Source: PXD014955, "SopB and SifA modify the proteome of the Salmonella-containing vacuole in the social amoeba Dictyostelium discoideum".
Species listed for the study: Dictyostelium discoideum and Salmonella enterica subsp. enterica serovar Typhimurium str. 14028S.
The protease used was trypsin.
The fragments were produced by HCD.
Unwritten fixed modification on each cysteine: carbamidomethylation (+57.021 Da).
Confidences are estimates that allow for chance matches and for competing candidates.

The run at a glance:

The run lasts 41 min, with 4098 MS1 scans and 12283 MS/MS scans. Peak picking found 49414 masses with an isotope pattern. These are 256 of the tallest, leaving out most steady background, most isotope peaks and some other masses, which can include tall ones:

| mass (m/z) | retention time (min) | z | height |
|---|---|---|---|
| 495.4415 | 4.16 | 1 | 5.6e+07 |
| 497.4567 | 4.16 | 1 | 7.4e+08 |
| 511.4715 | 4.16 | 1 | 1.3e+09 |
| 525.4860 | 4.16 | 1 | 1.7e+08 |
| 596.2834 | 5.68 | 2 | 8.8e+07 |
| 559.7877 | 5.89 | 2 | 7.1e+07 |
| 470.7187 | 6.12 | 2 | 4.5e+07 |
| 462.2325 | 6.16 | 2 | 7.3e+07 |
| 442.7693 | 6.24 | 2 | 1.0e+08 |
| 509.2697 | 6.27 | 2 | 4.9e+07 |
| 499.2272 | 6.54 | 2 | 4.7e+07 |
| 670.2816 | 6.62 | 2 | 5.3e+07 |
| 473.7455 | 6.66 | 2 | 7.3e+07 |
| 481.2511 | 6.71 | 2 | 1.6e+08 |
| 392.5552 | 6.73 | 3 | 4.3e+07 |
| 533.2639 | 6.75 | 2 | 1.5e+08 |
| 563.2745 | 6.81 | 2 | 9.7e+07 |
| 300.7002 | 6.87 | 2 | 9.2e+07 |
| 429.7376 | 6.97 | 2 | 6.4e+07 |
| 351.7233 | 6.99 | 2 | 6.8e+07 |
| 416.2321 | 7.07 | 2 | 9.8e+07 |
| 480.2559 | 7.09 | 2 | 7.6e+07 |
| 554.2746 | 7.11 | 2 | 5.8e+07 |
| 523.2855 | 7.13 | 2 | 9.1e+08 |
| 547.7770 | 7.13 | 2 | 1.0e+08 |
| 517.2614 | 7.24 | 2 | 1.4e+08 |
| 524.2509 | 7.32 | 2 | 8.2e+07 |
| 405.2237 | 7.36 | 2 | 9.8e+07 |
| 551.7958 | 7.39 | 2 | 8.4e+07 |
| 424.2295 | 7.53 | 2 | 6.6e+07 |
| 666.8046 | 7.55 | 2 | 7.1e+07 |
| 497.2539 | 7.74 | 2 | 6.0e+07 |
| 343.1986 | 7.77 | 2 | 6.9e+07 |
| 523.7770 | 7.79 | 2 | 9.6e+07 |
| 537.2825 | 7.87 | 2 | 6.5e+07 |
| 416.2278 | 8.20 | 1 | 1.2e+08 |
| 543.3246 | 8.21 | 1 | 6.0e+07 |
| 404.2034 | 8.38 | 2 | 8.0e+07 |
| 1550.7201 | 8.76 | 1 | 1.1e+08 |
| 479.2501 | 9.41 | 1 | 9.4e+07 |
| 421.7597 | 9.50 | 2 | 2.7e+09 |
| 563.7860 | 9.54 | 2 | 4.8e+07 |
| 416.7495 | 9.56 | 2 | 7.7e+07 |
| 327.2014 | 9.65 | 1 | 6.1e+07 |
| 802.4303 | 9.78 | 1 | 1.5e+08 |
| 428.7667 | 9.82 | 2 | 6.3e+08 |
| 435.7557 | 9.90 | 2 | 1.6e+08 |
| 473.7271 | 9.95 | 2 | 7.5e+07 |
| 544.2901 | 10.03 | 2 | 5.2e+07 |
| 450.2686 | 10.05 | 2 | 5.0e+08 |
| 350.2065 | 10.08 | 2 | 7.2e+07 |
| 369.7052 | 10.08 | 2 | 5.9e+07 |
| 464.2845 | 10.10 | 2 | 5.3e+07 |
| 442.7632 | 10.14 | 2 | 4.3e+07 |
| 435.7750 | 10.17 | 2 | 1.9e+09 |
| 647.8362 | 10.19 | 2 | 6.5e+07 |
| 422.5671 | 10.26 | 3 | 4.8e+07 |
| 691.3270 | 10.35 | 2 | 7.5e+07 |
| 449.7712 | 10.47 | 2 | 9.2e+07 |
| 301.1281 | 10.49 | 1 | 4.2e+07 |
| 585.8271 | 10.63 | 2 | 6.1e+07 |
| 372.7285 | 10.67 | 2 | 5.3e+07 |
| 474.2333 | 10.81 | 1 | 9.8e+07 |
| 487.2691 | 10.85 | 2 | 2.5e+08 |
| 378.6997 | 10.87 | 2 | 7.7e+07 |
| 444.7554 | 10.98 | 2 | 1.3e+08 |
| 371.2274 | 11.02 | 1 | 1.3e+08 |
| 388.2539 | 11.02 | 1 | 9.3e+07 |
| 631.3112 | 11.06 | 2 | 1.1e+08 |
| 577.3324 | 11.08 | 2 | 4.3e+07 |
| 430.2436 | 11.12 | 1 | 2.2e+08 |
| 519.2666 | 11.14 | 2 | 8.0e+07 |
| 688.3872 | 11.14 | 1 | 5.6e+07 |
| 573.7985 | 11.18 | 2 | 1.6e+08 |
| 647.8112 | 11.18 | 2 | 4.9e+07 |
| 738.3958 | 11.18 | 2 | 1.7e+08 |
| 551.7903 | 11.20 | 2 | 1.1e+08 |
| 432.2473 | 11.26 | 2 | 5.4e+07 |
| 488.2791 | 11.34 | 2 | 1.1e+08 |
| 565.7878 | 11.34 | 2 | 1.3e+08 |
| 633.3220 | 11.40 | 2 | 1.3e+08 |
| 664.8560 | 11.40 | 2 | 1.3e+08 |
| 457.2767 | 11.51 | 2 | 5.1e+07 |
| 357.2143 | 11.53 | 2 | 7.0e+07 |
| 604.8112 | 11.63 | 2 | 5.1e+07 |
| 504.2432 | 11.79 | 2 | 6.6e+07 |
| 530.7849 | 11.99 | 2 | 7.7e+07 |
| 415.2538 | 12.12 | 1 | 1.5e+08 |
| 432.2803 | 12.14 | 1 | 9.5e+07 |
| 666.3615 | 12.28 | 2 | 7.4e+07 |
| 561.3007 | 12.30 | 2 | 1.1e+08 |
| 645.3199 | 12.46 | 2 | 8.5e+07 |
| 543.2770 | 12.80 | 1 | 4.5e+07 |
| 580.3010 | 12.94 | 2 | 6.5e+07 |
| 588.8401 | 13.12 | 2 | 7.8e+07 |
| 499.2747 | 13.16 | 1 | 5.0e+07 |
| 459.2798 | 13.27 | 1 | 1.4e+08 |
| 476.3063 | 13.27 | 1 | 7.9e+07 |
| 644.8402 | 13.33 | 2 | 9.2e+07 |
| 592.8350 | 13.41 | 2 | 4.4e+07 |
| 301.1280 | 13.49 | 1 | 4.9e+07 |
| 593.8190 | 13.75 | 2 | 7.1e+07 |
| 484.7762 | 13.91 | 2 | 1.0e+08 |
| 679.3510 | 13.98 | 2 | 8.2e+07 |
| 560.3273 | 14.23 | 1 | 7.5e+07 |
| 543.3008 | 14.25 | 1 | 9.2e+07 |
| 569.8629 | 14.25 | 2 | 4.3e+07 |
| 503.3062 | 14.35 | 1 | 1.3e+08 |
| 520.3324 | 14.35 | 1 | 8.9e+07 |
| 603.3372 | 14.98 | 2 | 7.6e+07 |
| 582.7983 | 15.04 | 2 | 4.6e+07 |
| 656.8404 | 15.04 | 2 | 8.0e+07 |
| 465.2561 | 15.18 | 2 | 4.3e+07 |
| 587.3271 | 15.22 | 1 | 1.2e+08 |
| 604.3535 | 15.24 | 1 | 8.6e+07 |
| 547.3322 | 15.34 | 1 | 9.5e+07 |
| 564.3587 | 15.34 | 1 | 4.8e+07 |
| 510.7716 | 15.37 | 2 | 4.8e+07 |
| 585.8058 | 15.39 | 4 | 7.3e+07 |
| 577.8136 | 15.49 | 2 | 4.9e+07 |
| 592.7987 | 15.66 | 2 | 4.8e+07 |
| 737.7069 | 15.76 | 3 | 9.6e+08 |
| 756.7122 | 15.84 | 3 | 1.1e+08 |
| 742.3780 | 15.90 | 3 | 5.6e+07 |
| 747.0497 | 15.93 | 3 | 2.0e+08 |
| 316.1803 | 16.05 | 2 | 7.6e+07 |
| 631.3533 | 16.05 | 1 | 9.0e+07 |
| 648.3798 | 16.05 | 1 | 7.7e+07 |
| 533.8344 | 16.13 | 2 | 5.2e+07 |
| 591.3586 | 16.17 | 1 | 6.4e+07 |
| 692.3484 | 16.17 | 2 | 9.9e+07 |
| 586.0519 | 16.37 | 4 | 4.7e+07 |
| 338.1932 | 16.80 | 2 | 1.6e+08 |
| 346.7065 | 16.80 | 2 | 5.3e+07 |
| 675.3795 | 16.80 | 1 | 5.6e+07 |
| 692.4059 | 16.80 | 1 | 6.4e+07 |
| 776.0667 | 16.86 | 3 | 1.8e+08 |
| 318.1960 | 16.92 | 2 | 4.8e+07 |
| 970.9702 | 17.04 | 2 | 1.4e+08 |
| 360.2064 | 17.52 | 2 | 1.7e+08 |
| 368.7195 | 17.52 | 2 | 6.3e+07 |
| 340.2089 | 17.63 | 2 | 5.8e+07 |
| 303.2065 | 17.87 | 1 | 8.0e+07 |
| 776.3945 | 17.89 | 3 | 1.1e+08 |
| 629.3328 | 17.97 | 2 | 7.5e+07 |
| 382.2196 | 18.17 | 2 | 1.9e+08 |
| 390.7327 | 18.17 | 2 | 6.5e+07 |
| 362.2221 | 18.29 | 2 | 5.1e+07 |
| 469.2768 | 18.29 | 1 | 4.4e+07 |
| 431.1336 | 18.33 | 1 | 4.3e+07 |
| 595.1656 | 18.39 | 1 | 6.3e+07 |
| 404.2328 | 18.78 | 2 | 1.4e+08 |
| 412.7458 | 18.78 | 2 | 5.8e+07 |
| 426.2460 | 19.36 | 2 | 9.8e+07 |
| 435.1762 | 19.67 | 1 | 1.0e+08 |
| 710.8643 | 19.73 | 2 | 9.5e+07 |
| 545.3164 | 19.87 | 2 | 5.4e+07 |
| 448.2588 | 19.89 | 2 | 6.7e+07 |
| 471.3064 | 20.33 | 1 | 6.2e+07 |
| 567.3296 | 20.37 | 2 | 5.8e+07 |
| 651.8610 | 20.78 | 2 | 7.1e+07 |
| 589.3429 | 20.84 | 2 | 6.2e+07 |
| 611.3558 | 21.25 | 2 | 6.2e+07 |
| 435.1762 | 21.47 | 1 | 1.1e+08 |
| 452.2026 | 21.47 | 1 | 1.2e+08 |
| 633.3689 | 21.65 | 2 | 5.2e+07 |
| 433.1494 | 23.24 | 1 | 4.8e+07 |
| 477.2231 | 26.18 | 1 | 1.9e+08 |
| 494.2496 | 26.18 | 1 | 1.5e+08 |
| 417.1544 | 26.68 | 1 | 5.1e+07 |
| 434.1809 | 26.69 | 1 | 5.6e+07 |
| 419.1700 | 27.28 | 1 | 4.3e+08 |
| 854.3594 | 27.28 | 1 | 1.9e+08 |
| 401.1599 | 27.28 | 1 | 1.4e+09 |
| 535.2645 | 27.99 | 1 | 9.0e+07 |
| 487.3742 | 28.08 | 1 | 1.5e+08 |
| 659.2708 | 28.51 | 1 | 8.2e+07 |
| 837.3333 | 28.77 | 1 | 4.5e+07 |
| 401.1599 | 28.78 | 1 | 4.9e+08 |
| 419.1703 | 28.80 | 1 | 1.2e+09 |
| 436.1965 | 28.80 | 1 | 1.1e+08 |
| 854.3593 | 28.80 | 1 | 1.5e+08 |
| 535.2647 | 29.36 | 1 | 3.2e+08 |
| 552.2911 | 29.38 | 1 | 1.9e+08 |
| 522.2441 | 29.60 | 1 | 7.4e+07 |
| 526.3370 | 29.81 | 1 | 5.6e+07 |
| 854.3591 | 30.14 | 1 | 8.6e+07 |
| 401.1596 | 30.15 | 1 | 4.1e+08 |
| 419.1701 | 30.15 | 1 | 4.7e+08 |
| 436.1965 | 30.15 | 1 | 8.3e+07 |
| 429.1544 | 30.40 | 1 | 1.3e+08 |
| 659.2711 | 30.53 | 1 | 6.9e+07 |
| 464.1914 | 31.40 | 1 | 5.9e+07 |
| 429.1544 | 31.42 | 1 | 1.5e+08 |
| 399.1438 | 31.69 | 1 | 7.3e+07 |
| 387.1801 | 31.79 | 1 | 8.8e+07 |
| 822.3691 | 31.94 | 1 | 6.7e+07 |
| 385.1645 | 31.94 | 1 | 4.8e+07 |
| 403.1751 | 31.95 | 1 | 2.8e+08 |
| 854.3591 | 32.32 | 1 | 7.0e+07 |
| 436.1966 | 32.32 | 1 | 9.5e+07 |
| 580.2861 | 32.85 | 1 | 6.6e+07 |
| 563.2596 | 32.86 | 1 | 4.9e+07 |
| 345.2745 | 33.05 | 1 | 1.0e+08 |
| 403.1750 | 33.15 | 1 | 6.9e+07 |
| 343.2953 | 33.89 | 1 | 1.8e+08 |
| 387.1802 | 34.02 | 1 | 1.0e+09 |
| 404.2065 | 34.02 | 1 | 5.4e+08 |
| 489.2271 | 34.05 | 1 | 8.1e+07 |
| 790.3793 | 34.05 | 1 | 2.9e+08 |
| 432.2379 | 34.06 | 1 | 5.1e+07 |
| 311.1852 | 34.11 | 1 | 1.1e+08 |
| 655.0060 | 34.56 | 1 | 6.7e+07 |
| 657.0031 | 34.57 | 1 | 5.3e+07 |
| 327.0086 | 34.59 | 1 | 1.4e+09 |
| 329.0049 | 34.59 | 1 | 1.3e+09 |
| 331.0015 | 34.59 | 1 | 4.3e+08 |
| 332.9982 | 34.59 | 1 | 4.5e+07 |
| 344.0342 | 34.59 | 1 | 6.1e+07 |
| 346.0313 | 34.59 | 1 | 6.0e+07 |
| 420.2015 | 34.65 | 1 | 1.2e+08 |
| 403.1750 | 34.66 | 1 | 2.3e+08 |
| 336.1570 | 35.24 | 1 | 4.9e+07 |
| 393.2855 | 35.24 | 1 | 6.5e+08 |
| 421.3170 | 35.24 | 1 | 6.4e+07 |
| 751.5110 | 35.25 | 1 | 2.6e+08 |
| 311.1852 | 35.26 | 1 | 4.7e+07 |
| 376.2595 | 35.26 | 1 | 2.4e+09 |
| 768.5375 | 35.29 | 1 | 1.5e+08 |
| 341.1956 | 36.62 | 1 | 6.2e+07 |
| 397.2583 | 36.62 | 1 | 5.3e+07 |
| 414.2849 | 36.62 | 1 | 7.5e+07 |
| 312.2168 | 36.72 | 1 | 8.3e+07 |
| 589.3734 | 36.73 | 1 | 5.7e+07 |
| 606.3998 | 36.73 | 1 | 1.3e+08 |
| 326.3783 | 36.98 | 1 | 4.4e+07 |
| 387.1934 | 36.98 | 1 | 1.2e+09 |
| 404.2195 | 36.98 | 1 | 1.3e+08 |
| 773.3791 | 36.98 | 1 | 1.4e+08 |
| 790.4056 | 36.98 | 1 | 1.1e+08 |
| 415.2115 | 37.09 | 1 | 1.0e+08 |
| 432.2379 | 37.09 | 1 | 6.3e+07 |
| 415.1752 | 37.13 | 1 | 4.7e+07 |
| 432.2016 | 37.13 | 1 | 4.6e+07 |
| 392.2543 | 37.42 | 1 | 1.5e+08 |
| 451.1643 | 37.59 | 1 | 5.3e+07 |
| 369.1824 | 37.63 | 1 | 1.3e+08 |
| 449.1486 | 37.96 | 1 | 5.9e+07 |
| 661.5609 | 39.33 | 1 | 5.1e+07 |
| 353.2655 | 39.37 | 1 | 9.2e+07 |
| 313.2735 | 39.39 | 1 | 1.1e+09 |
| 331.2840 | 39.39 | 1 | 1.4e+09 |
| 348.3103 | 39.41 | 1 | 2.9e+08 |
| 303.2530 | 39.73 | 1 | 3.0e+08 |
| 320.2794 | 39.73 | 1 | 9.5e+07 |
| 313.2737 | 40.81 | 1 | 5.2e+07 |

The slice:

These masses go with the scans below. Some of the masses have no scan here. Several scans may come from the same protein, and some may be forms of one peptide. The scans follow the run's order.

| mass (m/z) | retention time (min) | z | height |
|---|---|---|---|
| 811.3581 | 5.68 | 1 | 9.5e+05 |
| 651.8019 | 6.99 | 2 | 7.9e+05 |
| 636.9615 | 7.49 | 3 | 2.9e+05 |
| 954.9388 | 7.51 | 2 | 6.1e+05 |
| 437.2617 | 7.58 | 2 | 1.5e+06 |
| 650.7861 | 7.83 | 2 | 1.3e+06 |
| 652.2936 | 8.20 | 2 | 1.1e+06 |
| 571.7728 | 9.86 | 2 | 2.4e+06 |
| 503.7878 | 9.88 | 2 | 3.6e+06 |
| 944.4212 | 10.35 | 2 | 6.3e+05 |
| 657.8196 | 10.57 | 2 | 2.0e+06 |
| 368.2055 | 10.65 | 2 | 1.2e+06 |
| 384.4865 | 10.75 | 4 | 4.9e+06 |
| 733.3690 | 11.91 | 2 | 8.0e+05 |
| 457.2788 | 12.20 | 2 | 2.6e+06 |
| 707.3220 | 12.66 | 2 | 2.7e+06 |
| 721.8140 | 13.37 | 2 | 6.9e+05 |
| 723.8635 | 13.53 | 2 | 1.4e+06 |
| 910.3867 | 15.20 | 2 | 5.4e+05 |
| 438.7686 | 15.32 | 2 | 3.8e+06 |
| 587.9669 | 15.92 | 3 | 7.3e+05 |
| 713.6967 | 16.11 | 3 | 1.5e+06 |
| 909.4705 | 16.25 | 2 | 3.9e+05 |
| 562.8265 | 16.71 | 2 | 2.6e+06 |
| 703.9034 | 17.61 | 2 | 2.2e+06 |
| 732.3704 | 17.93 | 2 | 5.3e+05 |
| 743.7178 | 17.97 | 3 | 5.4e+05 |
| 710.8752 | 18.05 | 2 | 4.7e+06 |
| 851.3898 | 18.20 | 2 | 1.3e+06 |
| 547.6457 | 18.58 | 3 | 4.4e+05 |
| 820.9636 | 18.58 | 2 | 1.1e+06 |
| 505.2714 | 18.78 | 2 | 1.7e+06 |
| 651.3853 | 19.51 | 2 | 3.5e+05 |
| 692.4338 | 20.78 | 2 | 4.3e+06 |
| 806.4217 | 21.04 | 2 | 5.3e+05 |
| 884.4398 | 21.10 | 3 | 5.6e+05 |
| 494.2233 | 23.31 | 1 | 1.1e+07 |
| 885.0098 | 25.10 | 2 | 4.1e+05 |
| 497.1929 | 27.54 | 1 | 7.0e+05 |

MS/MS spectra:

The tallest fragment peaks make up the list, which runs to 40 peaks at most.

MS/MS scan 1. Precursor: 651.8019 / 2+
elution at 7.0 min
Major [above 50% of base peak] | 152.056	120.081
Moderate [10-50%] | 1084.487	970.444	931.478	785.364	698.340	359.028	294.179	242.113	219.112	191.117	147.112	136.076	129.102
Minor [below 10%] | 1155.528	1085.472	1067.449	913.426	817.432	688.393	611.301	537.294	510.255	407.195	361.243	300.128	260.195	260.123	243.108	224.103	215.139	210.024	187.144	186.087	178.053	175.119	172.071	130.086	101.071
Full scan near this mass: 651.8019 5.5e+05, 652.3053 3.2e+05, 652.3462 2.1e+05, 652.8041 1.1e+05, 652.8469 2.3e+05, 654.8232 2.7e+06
Proposed peptides:
* FANGQSSTSEFK - 99%
From: SH3 domain-containing protein (docA, Q54DS6)
What each peak is: Q immonium = 101.071 | F immonium = 120.081 | y1-H2O = 129.102 | y1-NH3 = 130.086 | y1 = 147.112 | internal-NG = 172.071 | internal-AN = 186.087 | a2 = 191.117 | b2 = 219.112 | internal-ANG = 243.108 | y2 = 294.179 | internal-NGQ = 300.128 | y4 = 510.255 | y5 = 611.301 | y6 = 698.340 | y7 = 785.364 | y8 = 913.426 | y9 = 970.444 | y10 = 1084.487 | y11 = 1155.528

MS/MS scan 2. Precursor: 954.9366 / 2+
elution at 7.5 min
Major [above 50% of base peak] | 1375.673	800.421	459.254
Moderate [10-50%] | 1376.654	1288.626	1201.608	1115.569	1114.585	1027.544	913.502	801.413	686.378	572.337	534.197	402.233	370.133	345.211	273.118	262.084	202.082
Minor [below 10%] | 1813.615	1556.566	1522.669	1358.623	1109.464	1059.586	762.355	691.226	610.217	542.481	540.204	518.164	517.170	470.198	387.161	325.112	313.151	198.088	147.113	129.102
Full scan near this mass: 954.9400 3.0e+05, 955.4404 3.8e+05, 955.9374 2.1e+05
Proposed peptides:
* SNANM(ox)SSSSNLNNLGGPTK - 99%
From: SH3 domain-containing protein (docA, Q54DS6)
What each peak is: y1-H2O = 129.102 | y1 = 147.113 | b2 = 202.082 | internal-NM(ox) = 262.084 | b3 = 273.118 | internal-GGPT = 313.151 | y3 = 345.211 | b4-NH3 = 370.133 | b4 = 387.161 | y4 = 402.233 | y5 = 459.254 | b5-CH4SO = 470.198 | b5-NH3 = 517.170 | b5 = 534.197 | y6 = 572.337 | y7 = 686.378 | b7-NH3 = 691.226 | y8 = 800.421 | y9 = 913.502 | y10 = 1027.544 | y11 = 1114.585 | y12 = 1201.608 | y13 = 1288.626 | y14 = 1375.673

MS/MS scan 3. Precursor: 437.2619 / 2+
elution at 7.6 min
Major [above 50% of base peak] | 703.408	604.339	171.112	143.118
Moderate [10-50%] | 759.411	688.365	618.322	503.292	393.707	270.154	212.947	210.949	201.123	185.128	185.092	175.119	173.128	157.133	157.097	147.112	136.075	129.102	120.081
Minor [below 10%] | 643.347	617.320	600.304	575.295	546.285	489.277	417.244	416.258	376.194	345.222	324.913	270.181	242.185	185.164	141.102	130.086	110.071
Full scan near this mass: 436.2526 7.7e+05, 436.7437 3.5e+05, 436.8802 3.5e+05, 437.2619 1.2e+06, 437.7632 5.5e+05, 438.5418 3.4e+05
Proposed peptides:
* AVVTSALGR - 99%
From: Probable serine/threonine-protein kinase roco5 (roco5, Q1ZXD6)
What each peak is: a2 = 143.118 | internal-AL-CO = 157.133 | b2 = 171.112 | internal-VT-CO = 173.128 | y1 = 175.119 | internal-AL = 185.128 | internal-VT = 201.123 | a3 = 242.185 | b3 = 270.181 | y3 = 345.222 | y4 = 416.258 | y5 = 503.292 | y6 = 604.339 | y7 = 703.408

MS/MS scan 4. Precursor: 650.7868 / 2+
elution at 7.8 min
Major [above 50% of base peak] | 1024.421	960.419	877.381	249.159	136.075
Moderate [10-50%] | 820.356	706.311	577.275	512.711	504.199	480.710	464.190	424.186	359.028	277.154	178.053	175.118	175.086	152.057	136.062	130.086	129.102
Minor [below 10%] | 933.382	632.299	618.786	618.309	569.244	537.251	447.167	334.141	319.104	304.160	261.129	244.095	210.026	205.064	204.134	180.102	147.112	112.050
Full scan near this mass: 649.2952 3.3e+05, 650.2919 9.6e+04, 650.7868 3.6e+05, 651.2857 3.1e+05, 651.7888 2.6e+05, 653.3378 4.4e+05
Proposed peptides:
* YIM(ox)GNEICER - 99%
From: Uncharacterized protein (DDB_G0272550, Q559I6)
What each peak is: Y immonium = 136.075 | y1 = 175.118 | internal-M(ox)G = 205.064 | a2 = 249.159 | b2 = 277.154 | y2 = 304.160 | internal-M(ox)GN = 319.104 | b3 = 424.186 | y3-NH3 = 447.167 | y3 = 464.190 | y8-CH4SO^2 = 480.710 | y8-NH3^2 = 504.199 | y8^2 = 512.711 | y4 = 577.275 | parent-CH4SO^2 = 618.786 | y5 = 706.311 | y6 = 820.356 | y7 = 877.381 | y8-CH4SO = 960.419 | y8 = 1024.421

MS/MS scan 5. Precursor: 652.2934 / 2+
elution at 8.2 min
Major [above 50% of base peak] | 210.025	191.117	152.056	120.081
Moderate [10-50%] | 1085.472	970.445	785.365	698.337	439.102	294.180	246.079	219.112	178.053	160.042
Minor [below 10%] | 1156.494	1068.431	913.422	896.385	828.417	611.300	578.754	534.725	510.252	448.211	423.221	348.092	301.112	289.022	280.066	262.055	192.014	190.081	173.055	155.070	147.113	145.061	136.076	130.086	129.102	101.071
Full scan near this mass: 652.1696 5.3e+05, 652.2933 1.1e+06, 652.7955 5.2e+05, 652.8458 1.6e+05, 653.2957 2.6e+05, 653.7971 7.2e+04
Relative to scan 1, this peptide measures about 0.98 Da heavier. Recurring here: that scan's y1, y2, y4, y5, y6, y7, y8 and y9. Moved by the same mass: that scan's y10 to 1085.472, y11 to 1156.494.
Proposed peptides:
* FAN(deam)GQSSTSEFK - 99%
From: SH3 domain-containing protein (docA, Q54DS6)
What each peak is: Q immonium = 101.071 | F immonium = 120.081 | y1-H2O = 129.102 | y1-NH3 = 130.086 | internal-N(deam)G-CO = 145.061 | y1 = 147.113 | internal-N(deam)G = 173.055 | a2 = 191.117 | b2 = 219.112 | y2 = 294.180 | internal-N(deam)GQ = 301.112 | y3 = 423.221 | y8-H2O^2 = 448.211 | y4 = 510.252 | y10-NH3^2 = 534.725 | y11^2 = 578.754 | y5 = 611.300 | y6 = 698.337 | y7 = 785.365 | y8-NH3 = 896.385 | y8 = 913.422 | y9 = 970.445 | y10-NH3 = 1068.431 | y10 = 1085.472 | y11 = 1156.494

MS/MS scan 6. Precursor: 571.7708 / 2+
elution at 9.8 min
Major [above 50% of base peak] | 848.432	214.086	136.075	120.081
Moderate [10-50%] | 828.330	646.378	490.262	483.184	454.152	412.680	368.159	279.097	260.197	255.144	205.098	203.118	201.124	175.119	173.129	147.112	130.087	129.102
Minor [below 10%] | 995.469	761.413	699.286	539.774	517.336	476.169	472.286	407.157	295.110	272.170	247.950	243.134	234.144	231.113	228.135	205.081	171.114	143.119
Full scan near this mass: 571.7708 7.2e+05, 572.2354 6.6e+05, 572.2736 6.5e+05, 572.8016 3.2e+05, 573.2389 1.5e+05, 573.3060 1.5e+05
Proposed peptides:
* FM(ox)SDEGSIIK - 95%
From: SH3 domain-containing protein (docA, Q54DS6)
What each peak is: F immonium = 120.081 | y1-H2O = 129.102 | y1-NH3 = 130.087 | y1 = 147.112 | b2-CH4SO = 231.113 | y2 = 260.197 | b2 = 295.110 | y5 = 517.336 | parent-CH4SO^2 = 539.774 | y6 = 646.378 | y7 = 761.413 | y8 = 848.432 | y9 = 995.469

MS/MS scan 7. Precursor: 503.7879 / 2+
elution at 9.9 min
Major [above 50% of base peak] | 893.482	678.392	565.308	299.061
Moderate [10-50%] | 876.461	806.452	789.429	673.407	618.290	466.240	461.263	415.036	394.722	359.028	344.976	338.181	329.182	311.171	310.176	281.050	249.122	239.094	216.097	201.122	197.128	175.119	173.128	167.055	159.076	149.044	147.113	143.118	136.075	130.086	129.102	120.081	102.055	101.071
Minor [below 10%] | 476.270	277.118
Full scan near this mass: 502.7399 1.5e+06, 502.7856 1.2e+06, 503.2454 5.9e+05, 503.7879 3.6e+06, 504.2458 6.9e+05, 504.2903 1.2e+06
Proposed peptides:
* ISQLVQYR - 99%
From: SH3 domain-containing protein (docA, Q54DS6)
What each peak is: Q immonium = 101.071 | Y immonium = 136.075 | a2 = 173.128 | y1 = 175.119 | b2 = 201.122 | internal-SQ = 216.097 | b3-H2O = 311.171 | b3 = 329.182 | y2 = 338.181 | y3 = 466.240 | y4 = 565.308 | y5 = 678.392 | y6-NH3 = 789.429 | y6 = 806.452 | y7-NH3 = 876.461 | y7 = 893.482

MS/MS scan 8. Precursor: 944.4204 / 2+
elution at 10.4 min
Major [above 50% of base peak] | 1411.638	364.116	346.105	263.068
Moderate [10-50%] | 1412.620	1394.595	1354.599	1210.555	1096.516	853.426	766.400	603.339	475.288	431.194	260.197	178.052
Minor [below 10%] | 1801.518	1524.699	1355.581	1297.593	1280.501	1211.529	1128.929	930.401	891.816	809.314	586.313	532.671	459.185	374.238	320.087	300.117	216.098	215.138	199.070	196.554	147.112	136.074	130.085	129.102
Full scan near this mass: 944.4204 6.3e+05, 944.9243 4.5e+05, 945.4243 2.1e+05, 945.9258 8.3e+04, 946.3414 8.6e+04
Proposed peptides:
* M(ox)DTLGGSNNESYQTNLK - 99%
From: SH3 domain-containing protein (docA, Q54DS6)
What each peak is: y1-H2O = 129.102 | y1-NH3 = 130.085 | Y immonium = 136.074 | y1 = 147.112 | b2-CH4SO = 199.070 | internal-TL = 215.138 | internal-TN = 216.098 | y2 = 260.197 | b2 = 263.068 | b3-CH4SO = 300.117 | b3-H2O = 346.105 | b3 = 364.116 | y3 = 374.238 | b4-H2O = 459.185 | y4 = 475.288 | y5-NH3 = 586.313 | y5 = 603.339 | y6 = 766.400 | y7 = 853.426 | y9 = 1096.516 | y10 = 1210.555 | y11 = 1297.593 | y12 = 1354.599 | y13-NH3 = 1394.595 | y13 = 1411.638 | y14 = 1524.699

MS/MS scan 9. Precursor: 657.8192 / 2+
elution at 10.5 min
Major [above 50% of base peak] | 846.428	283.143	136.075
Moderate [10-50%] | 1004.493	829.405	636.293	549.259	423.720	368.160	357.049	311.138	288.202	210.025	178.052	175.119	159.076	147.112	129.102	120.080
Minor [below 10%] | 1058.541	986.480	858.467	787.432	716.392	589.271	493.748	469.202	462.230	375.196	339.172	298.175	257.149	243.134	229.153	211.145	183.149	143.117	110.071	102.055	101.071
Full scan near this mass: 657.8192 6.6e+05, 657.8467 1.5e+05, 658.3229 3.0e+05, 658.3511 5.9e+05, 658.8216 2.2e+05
Proposed peptides:
* YFGTPLSSSNNK - 99%
From: SH3 domain-containing protein (docA, Q54DS6)
What each peak is: F immonium = 120.080 | y1-H2O = 129.102 | Y immonium = 136.075 | y1 = 147.112 | internal-GT = 159.076 | internal-PL-CO = 183.149 | internal-PL = 211.145 | a2 = 283.143 | internal-PLS = 298.175 | b2 = 311.138 | b3 = 368.160 | y3 = 375.196 | y8^2 = 423.720 | y4 = 462.230 | b4 = 469.202 | y10-H2O^2 = 493.748 | y5 = 549.259 | y6 = 636.293 | y8-NH3 = 829.405 | y8 = 846.428 | y10-H2O = 986.480 | y10 = 1004.493

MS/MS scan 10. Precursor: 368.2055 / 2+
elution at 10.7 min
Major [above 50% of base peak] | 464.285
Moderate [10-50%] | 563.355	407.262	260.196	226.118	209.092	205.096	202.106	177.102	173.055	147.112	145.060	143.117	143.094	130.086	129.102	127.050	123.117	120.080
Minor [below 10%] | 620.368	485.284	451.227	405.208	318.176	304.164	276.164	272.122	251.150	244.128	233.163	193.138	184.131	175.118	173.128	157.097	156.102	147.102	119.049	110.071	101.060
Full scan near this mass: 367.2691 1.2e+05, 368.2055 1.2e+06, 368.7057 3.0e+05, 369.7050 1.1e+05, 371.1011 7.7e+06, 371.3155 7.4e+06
Proposed peptides:
* DGVGFIK - 99%
From: Autophagy-related protein 27 (DDB_G0279059, Q54XB6)
What each peak is: F immonium = 120.080 | y1-H2O = 129.102 | y1-NH3 = 130.086 | a2 = 145.060 | y1 = 147.112 | internal-GV = 157.097 | b2 = 173.055 | internal-GF-CO = 177.102 | internal-GF = 205.096 | a3 = 244.128 | y2 = 260.196 | b3 = 272.122 | internal-VGF = 304.164 | y3 = 407.262 | y4 = 464.285 | y5 = 563.355 | y6 = 620.368

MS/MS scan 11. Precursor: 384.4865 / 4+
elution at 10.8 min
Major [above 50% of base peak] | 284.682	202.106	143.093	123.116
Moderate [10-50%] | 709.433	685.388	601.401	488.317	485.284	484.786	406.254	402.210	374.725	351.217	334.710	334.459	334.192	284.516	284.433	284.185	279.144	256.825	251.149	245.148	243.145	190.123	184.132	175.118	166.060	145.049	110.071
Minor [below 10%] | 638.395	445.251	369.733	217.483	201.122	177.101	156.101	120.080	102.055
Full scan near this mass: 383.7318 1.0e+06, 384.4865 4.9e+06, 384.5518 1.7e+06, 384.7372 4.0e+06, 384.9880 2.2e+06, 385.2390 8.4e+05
Proposed peptides: no peptide assigned

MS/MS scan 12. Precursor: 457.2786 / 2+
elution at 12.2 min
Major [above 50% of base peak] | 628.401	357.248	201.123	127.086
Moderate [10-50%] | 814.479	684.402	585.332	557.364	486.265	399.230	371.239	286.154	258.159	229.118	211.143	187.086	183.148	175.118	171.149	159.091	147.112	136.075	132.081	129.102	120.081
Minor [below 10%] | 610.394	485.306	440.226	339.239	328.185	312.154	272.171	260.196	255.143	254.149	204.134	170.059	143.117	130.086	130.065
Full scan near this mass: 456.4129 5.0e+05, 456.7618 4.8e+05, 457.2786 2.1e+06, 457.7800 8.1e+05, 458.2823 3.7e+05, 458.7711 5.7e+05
Proposed peptides:
* VWATVPIK - 95%
From: SH3 domain-containing protein (docA, Q54DS6)
What each peak is: y1-H2O = 129.102 | y1-NH3 = 130.086 | y1 = 147.112 | W immonium = 159.091 | internal-PI-CO = 183.148 | internal-TV = 201.123 | internal-PI = 211.143 | a2 = 258.159 | y2 = 260.196 | b2 = 286.154 | y3-H2O = 339.239 | y3 = 357.248 | y7-NH3^2 = 399.230 | b4-H2O = 440.226 | y5 = 557.364 | y6-H2O = 610.394 | y6 = 628.401 | y7 = 814.479

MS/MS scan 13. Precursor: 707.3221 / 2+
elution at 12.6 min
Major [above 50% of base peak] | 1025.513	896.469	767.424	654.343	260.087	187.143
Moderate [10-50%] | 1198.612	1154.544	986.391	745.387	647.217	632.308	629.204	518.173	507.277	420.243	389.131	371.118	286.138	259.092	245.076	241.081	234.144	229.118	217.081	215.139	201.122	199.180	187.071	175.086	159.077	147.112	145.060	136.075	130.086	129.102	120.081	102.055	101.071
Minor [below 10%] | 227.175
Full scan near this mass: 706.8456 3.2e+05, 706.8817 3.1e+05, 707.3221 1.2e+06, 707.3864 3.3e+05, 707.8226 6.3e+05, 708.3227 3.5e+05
Proposed peptides:
* SGDEEEIFSSVSK - 99%
From: SH3 domain-containing protein (docA, Q54DS6)
What each peak is: E immonium = 102.055 | F immonium = 120.081 | y1-H2O = 129.102 | y1-NH3 = 130.086 | b2 = 145.060 | y1 = 147.112 | internal-DE-CO = 217.081 | y2 = 234.144 | internal-EE-H2O = 241.081 | internal-DE = 245.076 | internal-EE = 259.092 | b3 = 260.087 | b4-H2O = 371.118 | b4 = 389.131 | y4 = 420.243 | y5 = 507.277 | b5 = 518.173 | b6-H2O = 629.204 | b6 = 647.217 | y6 = 654.343 | y7 = 767.424 | y8 = 896.469 | y9 = 1025.513 | y10 = 1154.544

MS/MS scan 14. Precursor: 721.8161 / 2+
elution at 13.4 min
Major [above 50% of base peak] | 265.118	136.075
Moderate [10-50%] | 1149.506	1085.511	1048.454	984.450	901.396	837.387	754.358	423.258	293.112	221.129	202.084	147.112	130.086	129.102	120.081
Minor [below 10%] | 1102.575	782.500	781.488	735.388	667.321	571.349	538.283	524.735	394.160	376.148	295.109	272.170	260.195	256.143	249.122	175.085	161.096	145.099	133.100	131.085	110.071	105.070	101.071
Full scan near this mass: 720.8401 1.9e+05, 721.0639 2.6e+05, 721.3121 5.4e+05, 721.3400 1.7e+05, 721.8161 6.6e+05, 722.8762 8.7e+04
Proposed peptides:
* YETFM(ox)SEDYLK as its M+1 isotope - 99%
From: SH3 domain-containing protein (docA, Q54DS6)
What each peak is: F immonium = 120.081 | y1-H2O = 129.102 | y1-NH3 = 130.086 | Y immonium = 136.075 | y1 = 147.112 | internal-TF-CO = 221.129 | internal-TF = 249.122 | y2 = 260.195 | a2 = 265.118 | b2 = 293.112 | internal-FM(ox) = 295.109 | b3-H2O = 376.148 | b3 = 394.160 | y3 = 423.258 | y8^2 = 524.735 | y4 = 538.283 | y5 = 667.321 | y6 = 754.358 | y7 = 901.396 | y8 = 1048.454 | y9-CH4SO = 1085.511 | y9 = 1149.506

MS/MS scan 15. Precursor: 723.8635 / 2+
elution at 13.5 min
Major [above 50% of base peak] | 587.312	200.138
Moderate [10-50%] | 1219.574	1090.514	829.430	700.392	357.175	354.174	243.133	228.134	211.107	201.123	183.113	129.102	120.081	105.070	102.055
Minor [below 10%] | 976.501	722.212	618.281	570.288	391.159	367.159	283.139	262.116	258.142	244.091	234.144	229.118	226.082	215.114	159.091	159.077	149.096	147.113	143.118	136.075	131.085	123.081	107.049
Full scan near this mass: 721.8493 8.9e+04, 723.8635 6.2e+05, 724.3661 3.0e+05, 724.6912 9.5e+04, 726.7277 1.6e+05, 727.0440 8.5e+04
Proposed peptides:
* NLENFEIPANASK - 99%
From: SH3 domain-containing protein (docA, Q54DS6)
What each peak is: E immonium = 102.055 | F immonium = 120.081 | y1-H2O = 129.102 | y1 = 147.113 | internal-AS = 159.077 | a2 = 200.138 | b2-NH3 = 211.107 | internal-EN-H2O = 226.082 | b2 = 228.134 | y2 = 234.144 | internal-LE = 243.133 | internal-EN = 244.091 | internal-NF = 262.116 | internal-PAN = 283.139 | internal-PANA = 354.174 | b3 = 357.175 | internal-ENF = 391.159 | y6-NH3 = 570.288 | y6 = 587.312 | b5 = 618.281 | y7 = 700.392 | y8 = 829.430 | y9 = 976.501 | y11 = 1219.574

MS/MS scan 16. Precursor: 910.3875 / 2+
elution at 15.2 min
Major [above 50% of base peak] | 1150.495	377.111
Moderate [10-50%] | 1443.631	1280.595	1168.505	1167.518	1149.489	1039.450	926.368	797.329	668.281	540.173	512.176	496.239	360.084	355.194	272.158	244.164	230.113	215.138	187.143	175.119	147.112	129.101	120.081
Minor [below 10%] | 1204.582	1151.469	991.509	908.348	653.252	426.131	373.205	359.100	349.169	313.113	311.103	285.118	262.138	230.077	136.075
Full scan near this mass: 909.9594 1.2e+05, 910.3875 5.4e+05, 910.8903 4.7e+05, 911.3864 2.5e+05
Proposed peptides:
* NDM(ox)YIQLEEGDFSDK - 99%
From: SH3 domain-containing protein (docA, Q54DS6)
What each peak is: F immonium = 120.081 | y1-H2O = 129.101 | Y immonium = 136.075 | y1 = 147.112 | b2 = 230.077 | y2 = 262.138 | internal-M(ox)Y = 311.103 | b3-CH4SO = 313.113 | y3 = 349.169 | b3-H2O = 359.100 | b3-NH3 = 360.084 | b3 = 377.111 | internal-DM(ox)Y = 426.131 | y4 = 496.239 | a4 = 512.176 | b4 = 540.173 | b5 = 653.252 | y6 = 668.281 | y7 = 797.329 | y8-H2O = 908.348 | y8 = 926.368 | y9 = 1039.450 | y10-H2O = 1149.489 | y10-NH3 = 1150.495 | y10 = 1167.518 | y11 = 1280.595

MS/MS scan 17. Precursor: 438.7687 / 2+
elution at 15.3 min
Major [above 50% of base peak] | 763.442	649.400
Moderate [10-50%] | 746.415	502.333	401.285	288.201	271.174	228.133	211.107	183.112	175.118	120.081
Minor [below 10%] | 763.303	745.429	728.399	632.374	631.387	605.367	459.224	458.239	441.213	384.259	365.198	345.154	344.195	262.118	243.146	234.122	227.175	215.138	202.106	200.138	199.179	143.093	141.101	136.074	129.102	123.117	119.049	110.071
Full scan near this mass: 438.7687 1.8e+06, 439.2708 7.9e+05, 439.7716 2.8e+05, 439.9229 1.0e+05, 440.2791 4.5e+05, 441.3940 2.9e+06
Proposed peptides:
* INFTLLR - 99%
From: Uncharacterized protein (DDB_G0272550, Q559I6)
What each peak is: F immonium = 120.081 | y1 = 175.118 | internal-LL-CO = 199.179 | a2 = 200.138 | b2-NH3 = 211.107 | internal-TL = 215.138 | internal-LL = 227.175 | b2 = 228.133 | internal-NF-CO = 234.122 | internal-NF = 262.118 | y2-NH3 = 271.174 | y2 = 288.201 | y3-NH3 = 384.259 | y3 = 401.285 | b4-H2O = 458.239 | b4-NH3 = 459.224 | y4 = 502.333 | y5-H2O = 631.387 | y5-NH3 = 632.374 | y5 = 649.400 | y6-H2O = 745.429 | y6-NH3 = 746.415 | y6 = 763.442

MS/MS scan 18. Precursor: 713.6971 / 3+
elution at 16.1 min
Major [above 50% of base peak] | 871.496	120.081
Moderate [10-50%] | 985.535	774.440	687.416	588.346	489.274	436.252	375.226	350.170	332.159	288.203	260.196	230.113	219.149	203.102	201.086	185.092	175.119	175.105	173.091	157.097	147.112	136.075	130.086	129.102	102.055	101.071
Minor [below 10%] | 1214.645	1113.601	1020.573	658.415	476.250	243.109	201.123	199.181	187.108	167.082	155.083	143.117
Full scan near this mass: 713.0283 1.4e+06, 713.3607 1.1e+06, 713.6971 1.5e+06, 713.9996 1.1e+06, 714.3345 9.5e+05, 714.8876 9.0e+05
Proposed peptides:
* TTFVSNCLTQNPSVVNLSR as its M+2 isotope - 99%
From: SH3 domain-containing protein (docA, Q54DS6)
What each peak is: Q immonium = 101.071 | F immonium = 120.081 | a2 = 175.105 | y1 = 175.119 | b2-H2O = 185.092 | internal-VS = 187.108 | internal-LS = 201.123 | b2 = 203.102 | internal-TQ = 230.113 | internal-QN = 243.109 | b3-H2O = 332.159 | b3 = 350.170 | y8^2 = 436.252 | y4 = 489.274 | y5 = 588.346 | y6 = 687.416 | y7 = 774.440 | y8 = 871.496 | y9 = 985.535 | y10 = 1113.601 | y11 = 1214.645

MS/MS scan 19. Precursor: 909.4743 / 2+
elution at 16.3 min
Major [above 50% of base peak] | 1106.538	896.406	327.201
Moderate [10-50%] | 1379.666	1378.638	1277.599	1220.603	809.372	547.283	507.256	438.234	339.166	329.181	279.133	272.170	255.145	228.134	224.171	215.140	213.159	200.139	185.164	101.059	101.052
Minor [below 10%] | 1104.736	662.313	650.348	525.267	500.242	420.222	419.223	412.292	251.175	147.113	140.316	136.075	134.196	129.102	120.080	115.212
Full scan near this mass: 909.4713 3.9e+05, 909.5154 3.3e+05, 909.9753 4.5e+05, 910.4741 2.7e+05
Proposed peptides:
* VLNITGNPISFDGASNAK - 99%
From: Probable serine/threonine-protein kinase roco5 (roco5, Q1ZXD6)
What each peak is: F immonium = 120.080 | y1-H2O = 129.102 | y1 = 147.113 | a2 = 185.164 | y2-H2O = 200.139 | b2 = 213.159 | internal-IT = 215.140 | internal-LN = 228.134 | b3 = 327.201 | internal-NIT = 329.181 | y4 = 419.223 | y6 = 547.283 | y7 = 662.313 | y8 = 809.372 | y9 = 896.406 | y11 = 1106.538 | y12 = 1220.603 | y13 = 1277.599 | y14 = 1378.638

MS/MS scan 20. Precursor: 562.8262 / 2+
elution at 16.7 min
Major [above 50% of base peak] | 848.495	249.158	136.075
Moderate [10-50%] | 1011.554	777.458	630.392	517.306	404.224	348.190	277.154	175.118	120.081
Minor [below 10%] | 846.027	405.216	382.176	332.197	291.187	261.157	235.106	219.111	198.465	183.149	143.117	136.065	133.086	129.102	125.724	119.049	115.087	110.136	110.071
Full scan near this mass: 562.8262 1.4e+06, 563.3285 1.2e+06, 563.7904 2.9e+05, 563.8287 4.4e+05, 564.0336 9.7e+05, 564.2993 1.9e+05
Proposed peptides:
* IYAFILGTAR - 99%
From: SH3 domain-containing protein (docA, Q54DS6)
What each peak is: F immonium = 120.081 | Y immonium = 136.075 | y1 = 175.118 | internal-AF = 219.111 | internal-YA = 235.106 | a2 = 249.158 | internal-FI = 261.157 | b2 = 277.154 | internal-AFI = 332.197 | b3 = 348.190 | internal-YAF = 382.176 | y4 = 404.224 | y5 = 517.306 | y6 = 630.392 | y7 = 777.458 | y8 = 848.495 | y9 = 1011.554

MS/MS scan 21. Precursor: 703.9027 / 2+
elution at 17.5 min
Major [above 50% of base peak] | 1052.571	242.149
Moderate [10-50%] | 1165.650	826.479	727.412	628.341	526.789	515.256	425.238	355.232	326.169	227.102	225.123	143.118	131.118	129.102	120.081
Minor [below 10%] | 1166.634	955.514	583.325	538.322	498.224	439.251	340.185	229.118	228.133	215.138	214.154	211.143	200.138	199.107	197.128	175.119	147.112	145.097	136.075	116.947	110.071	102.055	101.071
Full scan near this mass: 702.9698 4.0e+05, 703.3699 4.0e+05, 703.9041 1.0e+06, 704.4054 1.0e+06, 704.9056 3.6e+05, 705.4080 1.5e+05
Proposed peptides:
* LQLPEVVLPGGER - 99%
From: SH3 domain-containing protein (docA, Q54DS6)
What each peak is: Q immonium = 101.071 | E immonium = 102.055 | y1 = 175.119 | internal-PE-CO = 199.107 | internal-LP = 211.143 | a2 = 214.154 | b2-NH3 = 225.123 | internal-PE = 227.102 | internal-EV = 229.118 | b2 = 242.149 | internal-PEV = 326.169 | internal-LPE = 340.185 | b3 = 355.232 | internal-PEVV = 425.238 | internal-LPEV = 439.251 | y5-NH3 = 498.224 | y5 = 515.256 | y10^2 = 526.789 | internal-PEVVL = 538.322 | y11^2 = 583.325 | y6 = 628.341 | y7 = 727.412 | y8 = 826.479 | y9 = 955.514 | y10 = 1052.571 | y11 = 1165.650

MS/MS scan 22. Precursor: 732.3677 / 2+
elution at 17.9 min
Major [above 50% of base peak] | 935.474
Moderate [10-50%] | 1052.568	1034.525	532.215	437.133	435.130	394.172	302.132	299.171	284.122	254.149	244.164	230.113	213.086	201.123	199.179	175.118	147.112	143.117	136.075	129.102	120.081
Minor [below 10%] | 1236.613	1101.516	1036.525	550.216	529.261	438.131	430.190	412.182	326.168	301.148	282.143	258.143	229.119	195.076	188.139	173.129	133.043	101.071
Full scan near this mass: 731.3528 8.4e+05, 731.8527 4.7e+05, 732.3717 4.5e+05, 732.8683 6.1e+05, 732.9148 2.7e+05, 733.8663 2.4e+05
Proposed peptides:
* (ac)-STAQVPYLNCIR - 90%
From: Actin-related protein 2/3 complex subunit 4 (arcD, O96625)
What each peak is: Q immonium = 101.071 | C(cam) immonium = 133.043 | Y immonium = 136.075 | y1 = 175.118 | b2-H2O = 213.086 | b3-H2O = 284.122 | internal-AQV = 299.171 | internal-TAQ = 301.148 | b3 = 302.132 | b4-H2O = 412.182 | b4 = 430.190 | b5 = 529.261 | y7 = 935.474

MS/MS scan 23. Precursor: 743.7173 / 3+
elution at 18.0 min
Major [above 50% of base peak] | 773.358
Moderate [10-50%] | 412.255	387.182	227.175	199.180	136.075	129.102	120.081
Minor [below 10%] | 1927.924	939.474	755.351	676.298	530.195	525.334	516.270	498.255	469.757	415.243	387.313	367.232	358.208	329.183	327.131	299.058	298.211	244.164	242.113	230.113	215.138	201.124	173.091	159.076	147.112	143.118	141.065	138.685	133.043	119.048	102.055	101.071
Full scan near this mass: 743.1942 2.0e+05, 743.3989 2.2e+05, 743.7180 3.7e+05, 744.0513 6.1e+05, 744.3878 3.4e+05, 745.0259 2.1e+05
Proposed peptides:
* IIALNLCSALTGTQPCGTNPK - 90%
From: Autophagy-related protein 27 (DDB_G0279059, Q54XB6)
What each peak is: Q immonium = 101.071 | y1-H2O = 129.102 | C(cam) immonium = 133.043 | internal-SA-H2O = 141.065 | y1 = 147.112 | internal-SA = 159.076 | a2 = 199.180 | internal-LT = 215.138 | b2 = 227.175 | internal-TQ = 230.113 | y2 = 244.164 | b3 = 298.211 | y3 = 358.208 | y7^2 = 387.182 | internal-IALN = 412.255 | y5 = 516.270 | b5 = 525.334 | y6 = 676.298 | y7-H2O = 755.351 | y7 = 773.358

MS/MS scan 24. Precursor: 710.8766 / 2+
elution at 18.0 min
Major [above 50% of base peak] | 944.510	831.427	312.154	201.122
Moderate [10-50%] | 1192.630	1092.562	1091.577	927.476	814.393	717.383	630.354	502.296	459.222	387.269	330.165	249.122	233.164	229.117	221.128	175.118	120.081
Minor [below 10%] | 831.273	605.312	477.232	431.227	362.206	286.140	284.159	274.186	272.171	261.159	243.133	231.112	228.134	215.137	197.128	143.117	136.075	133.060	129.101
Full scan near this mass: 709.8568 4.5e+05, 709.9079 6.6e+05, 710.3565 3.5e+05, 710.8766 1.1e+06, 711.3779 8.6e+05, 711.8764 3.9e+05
Proposed peptides:
* DITFLNSQDLVR - 99%
From: SH3 domain-containing protein (docA, Q54DS6)
What each peak is: F immonium = 120.081 | y1 = 175.118 | internal-IT-H2O = 197.128 | a2 = 201.122 | internal-IT = 215.137 | internal-TF-CO = 221.128 | internal-LN = 228.134 | b2 = 229.117 | internal-TF-H2O = 231.112 | internal-FL-CO = 233.164 | internal-TF = 249.122 | internal-FL = 261.159 | y2 = 274.186 | b3-H2O = 312.154 | b3 = 330.165 | internal-ITF = 362.206 | y3 = 387.269 | b4-H2O = 459.222 | b4 = 477.232 | y4 = 502.296 | y5 = 630.354 | y6 = 717.383 | y7 = 831.427 | y8-NH3 = 927.476 | y8 = 944.510 | y9 = 1091.577 | y10 = 1192.630

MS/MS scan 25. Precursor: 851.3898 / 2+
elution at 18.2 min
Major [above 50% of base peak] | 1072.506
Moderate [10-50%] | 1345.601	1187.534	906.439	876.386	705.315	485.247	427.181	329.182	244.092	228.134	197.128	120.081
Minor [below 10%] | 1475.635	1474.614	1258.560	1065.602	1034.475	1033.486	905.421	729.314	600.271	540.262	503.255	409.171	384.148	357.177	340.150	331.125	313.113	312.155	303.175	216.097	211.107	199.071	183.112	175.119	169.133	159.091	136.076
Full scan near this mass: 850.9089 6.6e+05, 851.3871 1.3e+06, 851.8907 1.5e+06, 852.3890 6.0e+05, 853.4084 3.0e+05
Proposed peptides:
* INESADPVFEDYFR - 99%
From: SH3 domain-containing protein (docA, Q54DS6)
What each peak is: F immonium = 120.081 | Y immonium = 136.076 | internal-PV-CO = 169.133 | y1 = 175.119 | internal-PV = 197.128 | b2-NH3 = 211.107 | internal-NE-CO = 216.097 | b2 = 228.134 | internal-NE = 244.092 | internal-DPV = 312.155 | internal-NES-H2O = 313.113 | a3 = 329.182 | internal-NES = 331.125 | b3-NH3 = 340.150 | b3 = 357.177 | b4-NH3 = 427.181 | y3 = 485.247 | y4 = 600.271 | y5 = 729.314 | y6 = 876.386 | y8 = 1072.506 | y9 = 1187.534 | y10 = 1258.560 | y11 = 1345.601

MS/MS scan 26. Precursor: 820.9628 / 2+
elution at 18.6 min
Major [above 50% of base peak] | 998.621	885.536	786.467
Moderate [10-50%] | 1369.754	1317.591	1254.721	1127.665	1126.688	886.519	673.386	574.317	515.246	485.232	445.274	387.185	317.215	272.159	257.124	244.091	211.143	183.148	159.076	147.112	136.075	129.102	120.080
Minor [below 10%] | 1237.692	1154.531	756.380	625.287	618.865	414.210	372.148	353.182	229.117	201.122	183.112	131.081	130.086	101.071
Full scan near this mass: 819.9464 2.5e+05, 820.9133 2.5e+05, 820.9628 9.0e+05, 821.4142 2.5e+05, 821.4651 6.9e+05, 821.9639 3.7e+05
Proposed peptides:
* SALDQQLVIVEQGLK - 99%
From: SH3 domain-containing protein (docA, Q54DS6)
What each peak is: Q immonium = 101.071 | y1-H2O = 129.102 | y1-NH3 = 130.086 | a2 = 131.081 | y1 = 147.112 | b2 = 159.076 | internal-LD-CO = 201.122 | internal-LD = 229.117 | internal-DQ = 244.091 | internal-QQ = 257.124 | b3 = 272.159 | y3 = 317.215 | internal-DQQ = 372.148 | b4 = 387.185 | y4 = 445.274 | internal-LDQQ = 485.232 | b5 = 515.246 | y5 = 574.317 | y11-H2O^2 = 618.865 | b6-H2O = 625.287 | y6 = 673.386 | b7 = 756.380 | y7 = 786.467 | y8 = 885.536 | y9 = 998.621 | y10 = 1126.688 | y11 = 1254.721 | y12 = 1369.754

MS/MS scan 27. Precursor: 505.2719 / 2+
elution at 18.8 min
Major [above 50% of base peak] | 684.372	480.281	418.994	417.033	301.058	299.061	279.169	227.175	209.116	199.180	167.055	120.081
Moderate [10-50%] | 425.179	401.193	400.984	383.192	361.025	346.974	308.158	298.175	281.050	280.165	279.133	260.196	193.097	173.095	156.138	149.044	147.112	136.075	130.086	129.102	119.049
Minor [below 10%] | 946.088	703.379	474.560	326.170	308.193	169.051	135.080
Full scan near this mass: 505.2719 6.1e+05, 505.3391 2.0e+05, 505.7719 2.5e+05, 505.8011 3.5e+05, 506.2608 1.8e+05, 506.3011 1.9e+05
Proposed peptides:
* (pyro)-QTIGFGYLK - 75%
* something unlisted - 25%
From: SH3 domain-containing protein (docA, Q54DS6), if the peptide is right
What each peak is: F immonium = 120.081 | y1-H2O = 129.102 | y1-NH3 = 130.086 | Y immonium = 136.075 | y1 = 147.112 | y2 = 260.196 | a3 = 298.175 | b3-H2O = 308.158 | b3 = 326.170 | b4 = 383.192 | internal-GFGY = 425.179 | y4 = 480.281 | y6 = 684.372

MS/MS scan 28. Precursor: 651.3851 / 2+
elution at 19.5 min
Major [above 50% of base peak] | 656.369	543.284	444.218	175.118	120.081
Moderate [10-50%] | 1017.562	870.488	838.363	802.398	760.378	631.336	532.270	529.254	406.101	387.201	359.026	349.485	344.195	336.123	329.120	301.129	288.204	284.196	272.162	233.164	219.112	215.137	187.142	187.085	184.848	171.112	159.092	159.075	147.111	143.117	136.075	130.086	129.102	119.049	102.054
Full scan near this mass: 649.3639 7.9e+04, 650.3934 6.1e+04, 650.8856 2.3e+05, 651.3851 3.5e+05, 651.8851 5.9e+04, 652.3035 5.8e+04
Proposed peptides:
* AVIFTLIVGPDR as its M+1 isotope - 99%
From: ABC3 transporter permease C-terminal domain-containing protein (DDB_G0274975, Q8ST07)
What each peak is: F immonium = 120.081 | a2 = 143.117 | b2 = 171.112 | y1 = 175.118 | internal-TL-CO = 187.142 | internal-TL = 215.137 | b3 = 284.196 | y3 = 387.201 | y4 = 444.218 | y5 = 543.284 | y6 = 656.369 | y8 = 870.488 | y9 = 1017.562

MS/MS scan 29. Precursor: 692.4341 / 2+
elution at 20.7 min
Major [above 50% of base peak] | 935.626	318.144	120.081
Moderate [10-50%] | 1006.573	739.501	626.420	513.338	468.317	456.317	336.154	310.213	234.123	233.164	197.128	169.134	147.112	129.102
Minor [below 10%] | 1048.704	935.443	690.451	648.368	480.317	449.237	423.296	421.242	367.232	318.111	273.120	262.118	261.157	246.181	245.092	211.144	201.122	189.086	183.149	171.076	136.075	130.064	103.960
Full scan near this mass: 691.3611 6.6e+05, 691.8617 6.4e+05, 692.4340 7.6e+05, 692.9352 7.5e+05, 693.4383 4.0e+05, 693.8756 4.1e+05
Proposed peptides:
* STFIPVLIGPIVK - 99%
From: SH3 domain-containing protein (docA, Q54DS6)
What each peak is: F immonium = 120.081 | y1-H2O = 129.102 | y1 = 147.112 | internal-PV-CO = 169.134 | b2-H2O = 171.076 | internal-IP-CO = 183.149 | b2 = 189.086 | internal-PV = 197.128 | internal-IP = 211.144 | internal-FI-CO = 233.164 | y2 = 246.181 | internal-FI = 261.157 | internal-IPV = 310.213 | b3-H2O = 318.144 | b3 = 336.154 | internal-GPIV = 367.232 | a4 = 421.242 | internal-IPVL = 423.296 | b4 = 449.237 | y4 = 456.317 | y9^2 = 468.317 | internal-PVLIG = 480.317 | y5 = 513.338 | y6 = 626.420 | y7 = 739.501 | y9 = 935.626 | y10 = 1048.704

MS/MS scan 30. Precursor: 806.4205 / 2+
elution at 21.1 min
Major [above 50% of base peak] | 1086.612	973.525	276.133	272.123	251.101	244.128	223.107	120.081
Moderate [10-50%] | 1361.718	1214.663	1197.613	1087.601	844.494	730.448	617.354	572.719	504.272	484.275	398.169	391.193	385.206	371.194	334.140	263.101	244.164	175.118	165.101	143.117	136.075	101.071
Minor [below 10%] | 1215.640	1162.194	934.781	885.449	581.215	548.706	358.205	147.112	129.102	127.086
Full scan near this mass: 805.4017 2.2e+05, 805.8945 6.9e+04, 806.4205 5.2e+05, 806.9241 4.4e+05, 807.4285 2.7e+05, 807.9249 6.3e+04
Proposed peptides:
* SYFQLENLILSER - 99%
From: Probable serine/threonine-protein kinase roco5 (roco5, Q1ZXD6)
What each peak is: Q immonium = 101.071 | F immonium = 120.081 | Y immonium = 136.075 | y1 = 175.118 | a2 = 223.107 | b2 = 251.101 | internal-FQ = 276.133 | y3 = 391.193 | b3 = 398.169 | y4 = 504.272 | y5 = 617.354 | y6 = 730.448 | y7 = 844.494 | y8 = 973.525 | y9 = 1086.612 | y10 = 1214.663 | y11 = 1361.718

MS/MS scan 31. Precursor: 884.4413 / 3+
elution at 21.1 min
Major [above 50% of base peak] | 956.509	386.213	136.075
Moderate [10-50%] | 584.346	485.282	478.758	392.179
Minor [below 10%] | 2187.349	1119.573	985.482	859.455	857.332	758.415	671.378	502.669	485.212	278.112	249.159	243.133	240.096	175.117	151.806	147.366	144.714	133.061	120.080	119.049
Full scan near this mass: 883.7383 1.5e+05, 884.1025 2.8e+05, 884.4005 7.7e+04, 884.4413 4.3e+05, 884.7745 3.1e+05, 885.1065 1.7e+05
Proposed peptides:
* IYDLSSIGYLEYNYPSTSVVPNR as its M+1 isotope - 90%
From: Autophagy-related protein 27 (DDB_G0279059, Q54XB6)
What each peak is: Y immonium = 136.075 | y1 = 175.117 | internal-LE = 243.133 | a2 = 249.159 | internal-YN = 278.112 | y3 = 386.213 | b3 = 392.179 | y9^2 = 478.758 | y4 = 485.282 | y5 = 584.346 | y6 = 671.378 | y8 = 859.455 | y9 = 956.509 | y10 = 1119.573

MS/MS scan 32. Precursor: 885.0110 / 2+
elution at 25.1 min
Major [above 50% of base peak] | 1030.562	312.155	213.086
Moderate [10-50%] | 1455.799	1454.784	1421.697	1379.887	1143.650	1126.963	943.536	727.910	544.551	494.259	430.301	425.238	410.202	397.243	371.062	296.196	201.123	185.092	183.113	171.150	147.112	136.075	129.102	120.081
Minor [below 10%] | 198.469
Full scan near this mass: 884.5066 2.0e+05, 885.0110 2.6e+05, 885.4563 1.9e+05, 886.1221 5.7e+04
Proposed peptides:
* ISIPDVLSGDDLIGILK as its M+1 isotope - 90%
From: Probable serine/threonine-protein kinase roco5 (roco5, Q1ZXD6)
What each peak is: y1-H2O = 129.102 | y1 = 147.112 | b2-H2O = 183.113 | b2 = 201.123 | b3-H2O = 296.196 | internal-PDV = 312.155 | internal-IPDV = 425.238 | y4 = 430.301 | y14^2 = 727.910 | y9 = 943.536 | y10 = 1030.562 | y11 = 1143.650 | y14 = 1454.784 | y14 13C = 1455.799

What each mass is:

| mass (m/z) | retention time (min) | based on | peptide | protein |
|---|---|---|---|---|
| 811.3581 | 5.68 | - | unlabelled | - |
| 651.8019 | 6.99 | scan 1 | FANGQSSTSEFK | docA |
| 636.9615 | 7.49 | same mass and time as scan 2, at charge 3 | SNANM(ox)SSSSNLNNLGGPTK | docA |
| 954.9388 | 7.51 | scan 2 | SNANM(ox)SSSSNLNNLGGPTK | docA |
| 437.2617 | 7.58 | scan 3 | AVVTSALGR | roco5 |
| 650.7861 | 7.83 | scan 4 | YIM(ox)GNEICER | Uncharacterized protein (Q559I6) |
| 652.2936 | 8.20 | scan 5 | FAN(deam)GQSSTSEFK | docA |
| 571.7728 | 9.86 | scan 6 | FM(ox)SDEGSIIK | docA |
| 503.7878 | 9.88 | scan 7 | ISQLVQYR | docA |
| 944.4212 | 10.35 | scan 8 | M(ox)DTLGGSNNESYQTNLK | docA |
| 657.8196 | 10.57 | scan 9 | YFGTPLSSSNNK | docA |
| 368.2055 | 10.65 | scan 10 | DGVGFIK | Autophagy-related protein 27 (Q54XB6) |
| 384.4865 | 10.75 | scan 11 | unlabelled | - |
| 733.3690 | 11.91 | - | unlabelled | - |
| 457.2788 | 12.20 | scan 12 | VWATVPIK | docA |
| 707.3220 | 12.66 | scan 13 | SGDEEEIFSSVSK | docA |
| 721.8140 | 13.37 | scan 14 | YETFM(ox)SEDYLK as its M+1 isotope | docA |
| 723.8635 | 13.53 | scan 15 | NLENFEIPANASK | docA |
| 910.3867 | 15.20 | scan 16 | NDM(ox)YIQLEEGDFSDK | docA |
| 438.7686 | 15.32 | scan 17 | INFTLLR | Uncharacterized protein (Q559I6) |
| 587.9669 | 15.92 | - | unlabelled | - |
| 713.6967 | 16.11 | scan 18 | TTFVSNCLTQNPSVVNLSR as its M+2 isotope | docA |
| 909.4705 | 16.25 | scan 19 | VLNITGNPISFDGASNAK | roco5 |
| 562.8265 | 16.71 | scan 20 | IYAFILGTAR | docA |
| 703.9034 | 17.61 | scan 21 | LQLPEVVLPGGER | docA |
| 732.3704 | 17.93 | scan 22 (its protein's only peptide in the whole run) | (ac)-STAQVPYLNCIR | arcD (rests on one peptide) |
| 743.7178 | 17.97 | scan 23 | IIALNLCSALTGTQPCGTNPK | Autophagy-related protein 27 (Q54XB6) |
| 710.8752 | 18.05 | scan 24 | DITFLNSQDLVR | docA |
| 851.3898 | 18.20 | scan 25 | INESADPVFEDYFR | docA |
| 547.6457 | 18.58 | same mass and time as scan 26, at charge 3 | SALDQQLVIVEQGLK | docA |
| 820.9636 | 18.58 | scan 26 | SALDQQLVIVEQGLK | docA |
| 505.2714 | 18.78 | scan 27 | (pyro)-QTIGFGYLK (uncertain) | docA, if the peptide is right |
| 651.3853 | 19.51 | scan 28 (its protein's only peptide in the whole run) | AVIFTLIVGPDR as its M+1 isotope | ABC3 transporter permease C-terminal domain-containing protein (Q8ST07) (rests on one peptide) |
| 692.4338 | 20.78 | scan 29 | STFIPVLIGPIVK | docA |
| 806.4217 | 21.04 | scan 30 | SYFQLENLILSER | roco5 |
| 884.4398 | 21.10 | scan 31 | IYDLSSIGYLEYNYPSTSVVPNR as its M+1 isotope | Autophagy-related protein 27 (Q54XB6) |
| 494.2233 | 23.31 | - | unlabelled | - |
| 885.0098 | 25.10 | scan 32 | ISIPDVLSGDDLIGILK as its M+1 isotope | roco5 |
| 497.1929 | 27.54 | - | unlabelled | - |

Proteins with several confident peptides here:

- Scans 1, 2, 5, 6, 7, 8, 9, 12, 13, 14, 15, 16, 18, 20, 21, 24, 25, 26 and 29: 18 peptides of SH3 domain-containing protein (docA, Q54DS6). These scans cover residues 154-161, 756-774, 864-891, 913-924, 978-987, 1033-1051, 1065-1076, 1132-1143, 1163-1175, 1202-1218, 1447-1456, 1642-1649, 1652-1664, 1784-1796, 1923-1936, 2151-2161 and 2175-2189 of its 2221 residues. Scan 27 may belong here too.
- Scans 3, 19, 30 and 32: 4 peptides of Probable serine/threonine-protein kinase roco5 (roco5, Q1ZXD6). These scans cover residues 1202-1236, 1474-1486 and 2328-2336 of its 2800 residues.
- Scans 4 and 17: 2 peptides of Uncharacterized protein (DDB_G0272550, Q559I6). These scans cover residues 24-33 and 350-356 of its 547 residues.
- Scans 10, 23 and 31: 3 peptides of Autophagy-related protein 27 (DDB_G0279059, Q54XB6). These scans cover residues 39-82 and 231-237 of its 252 residues.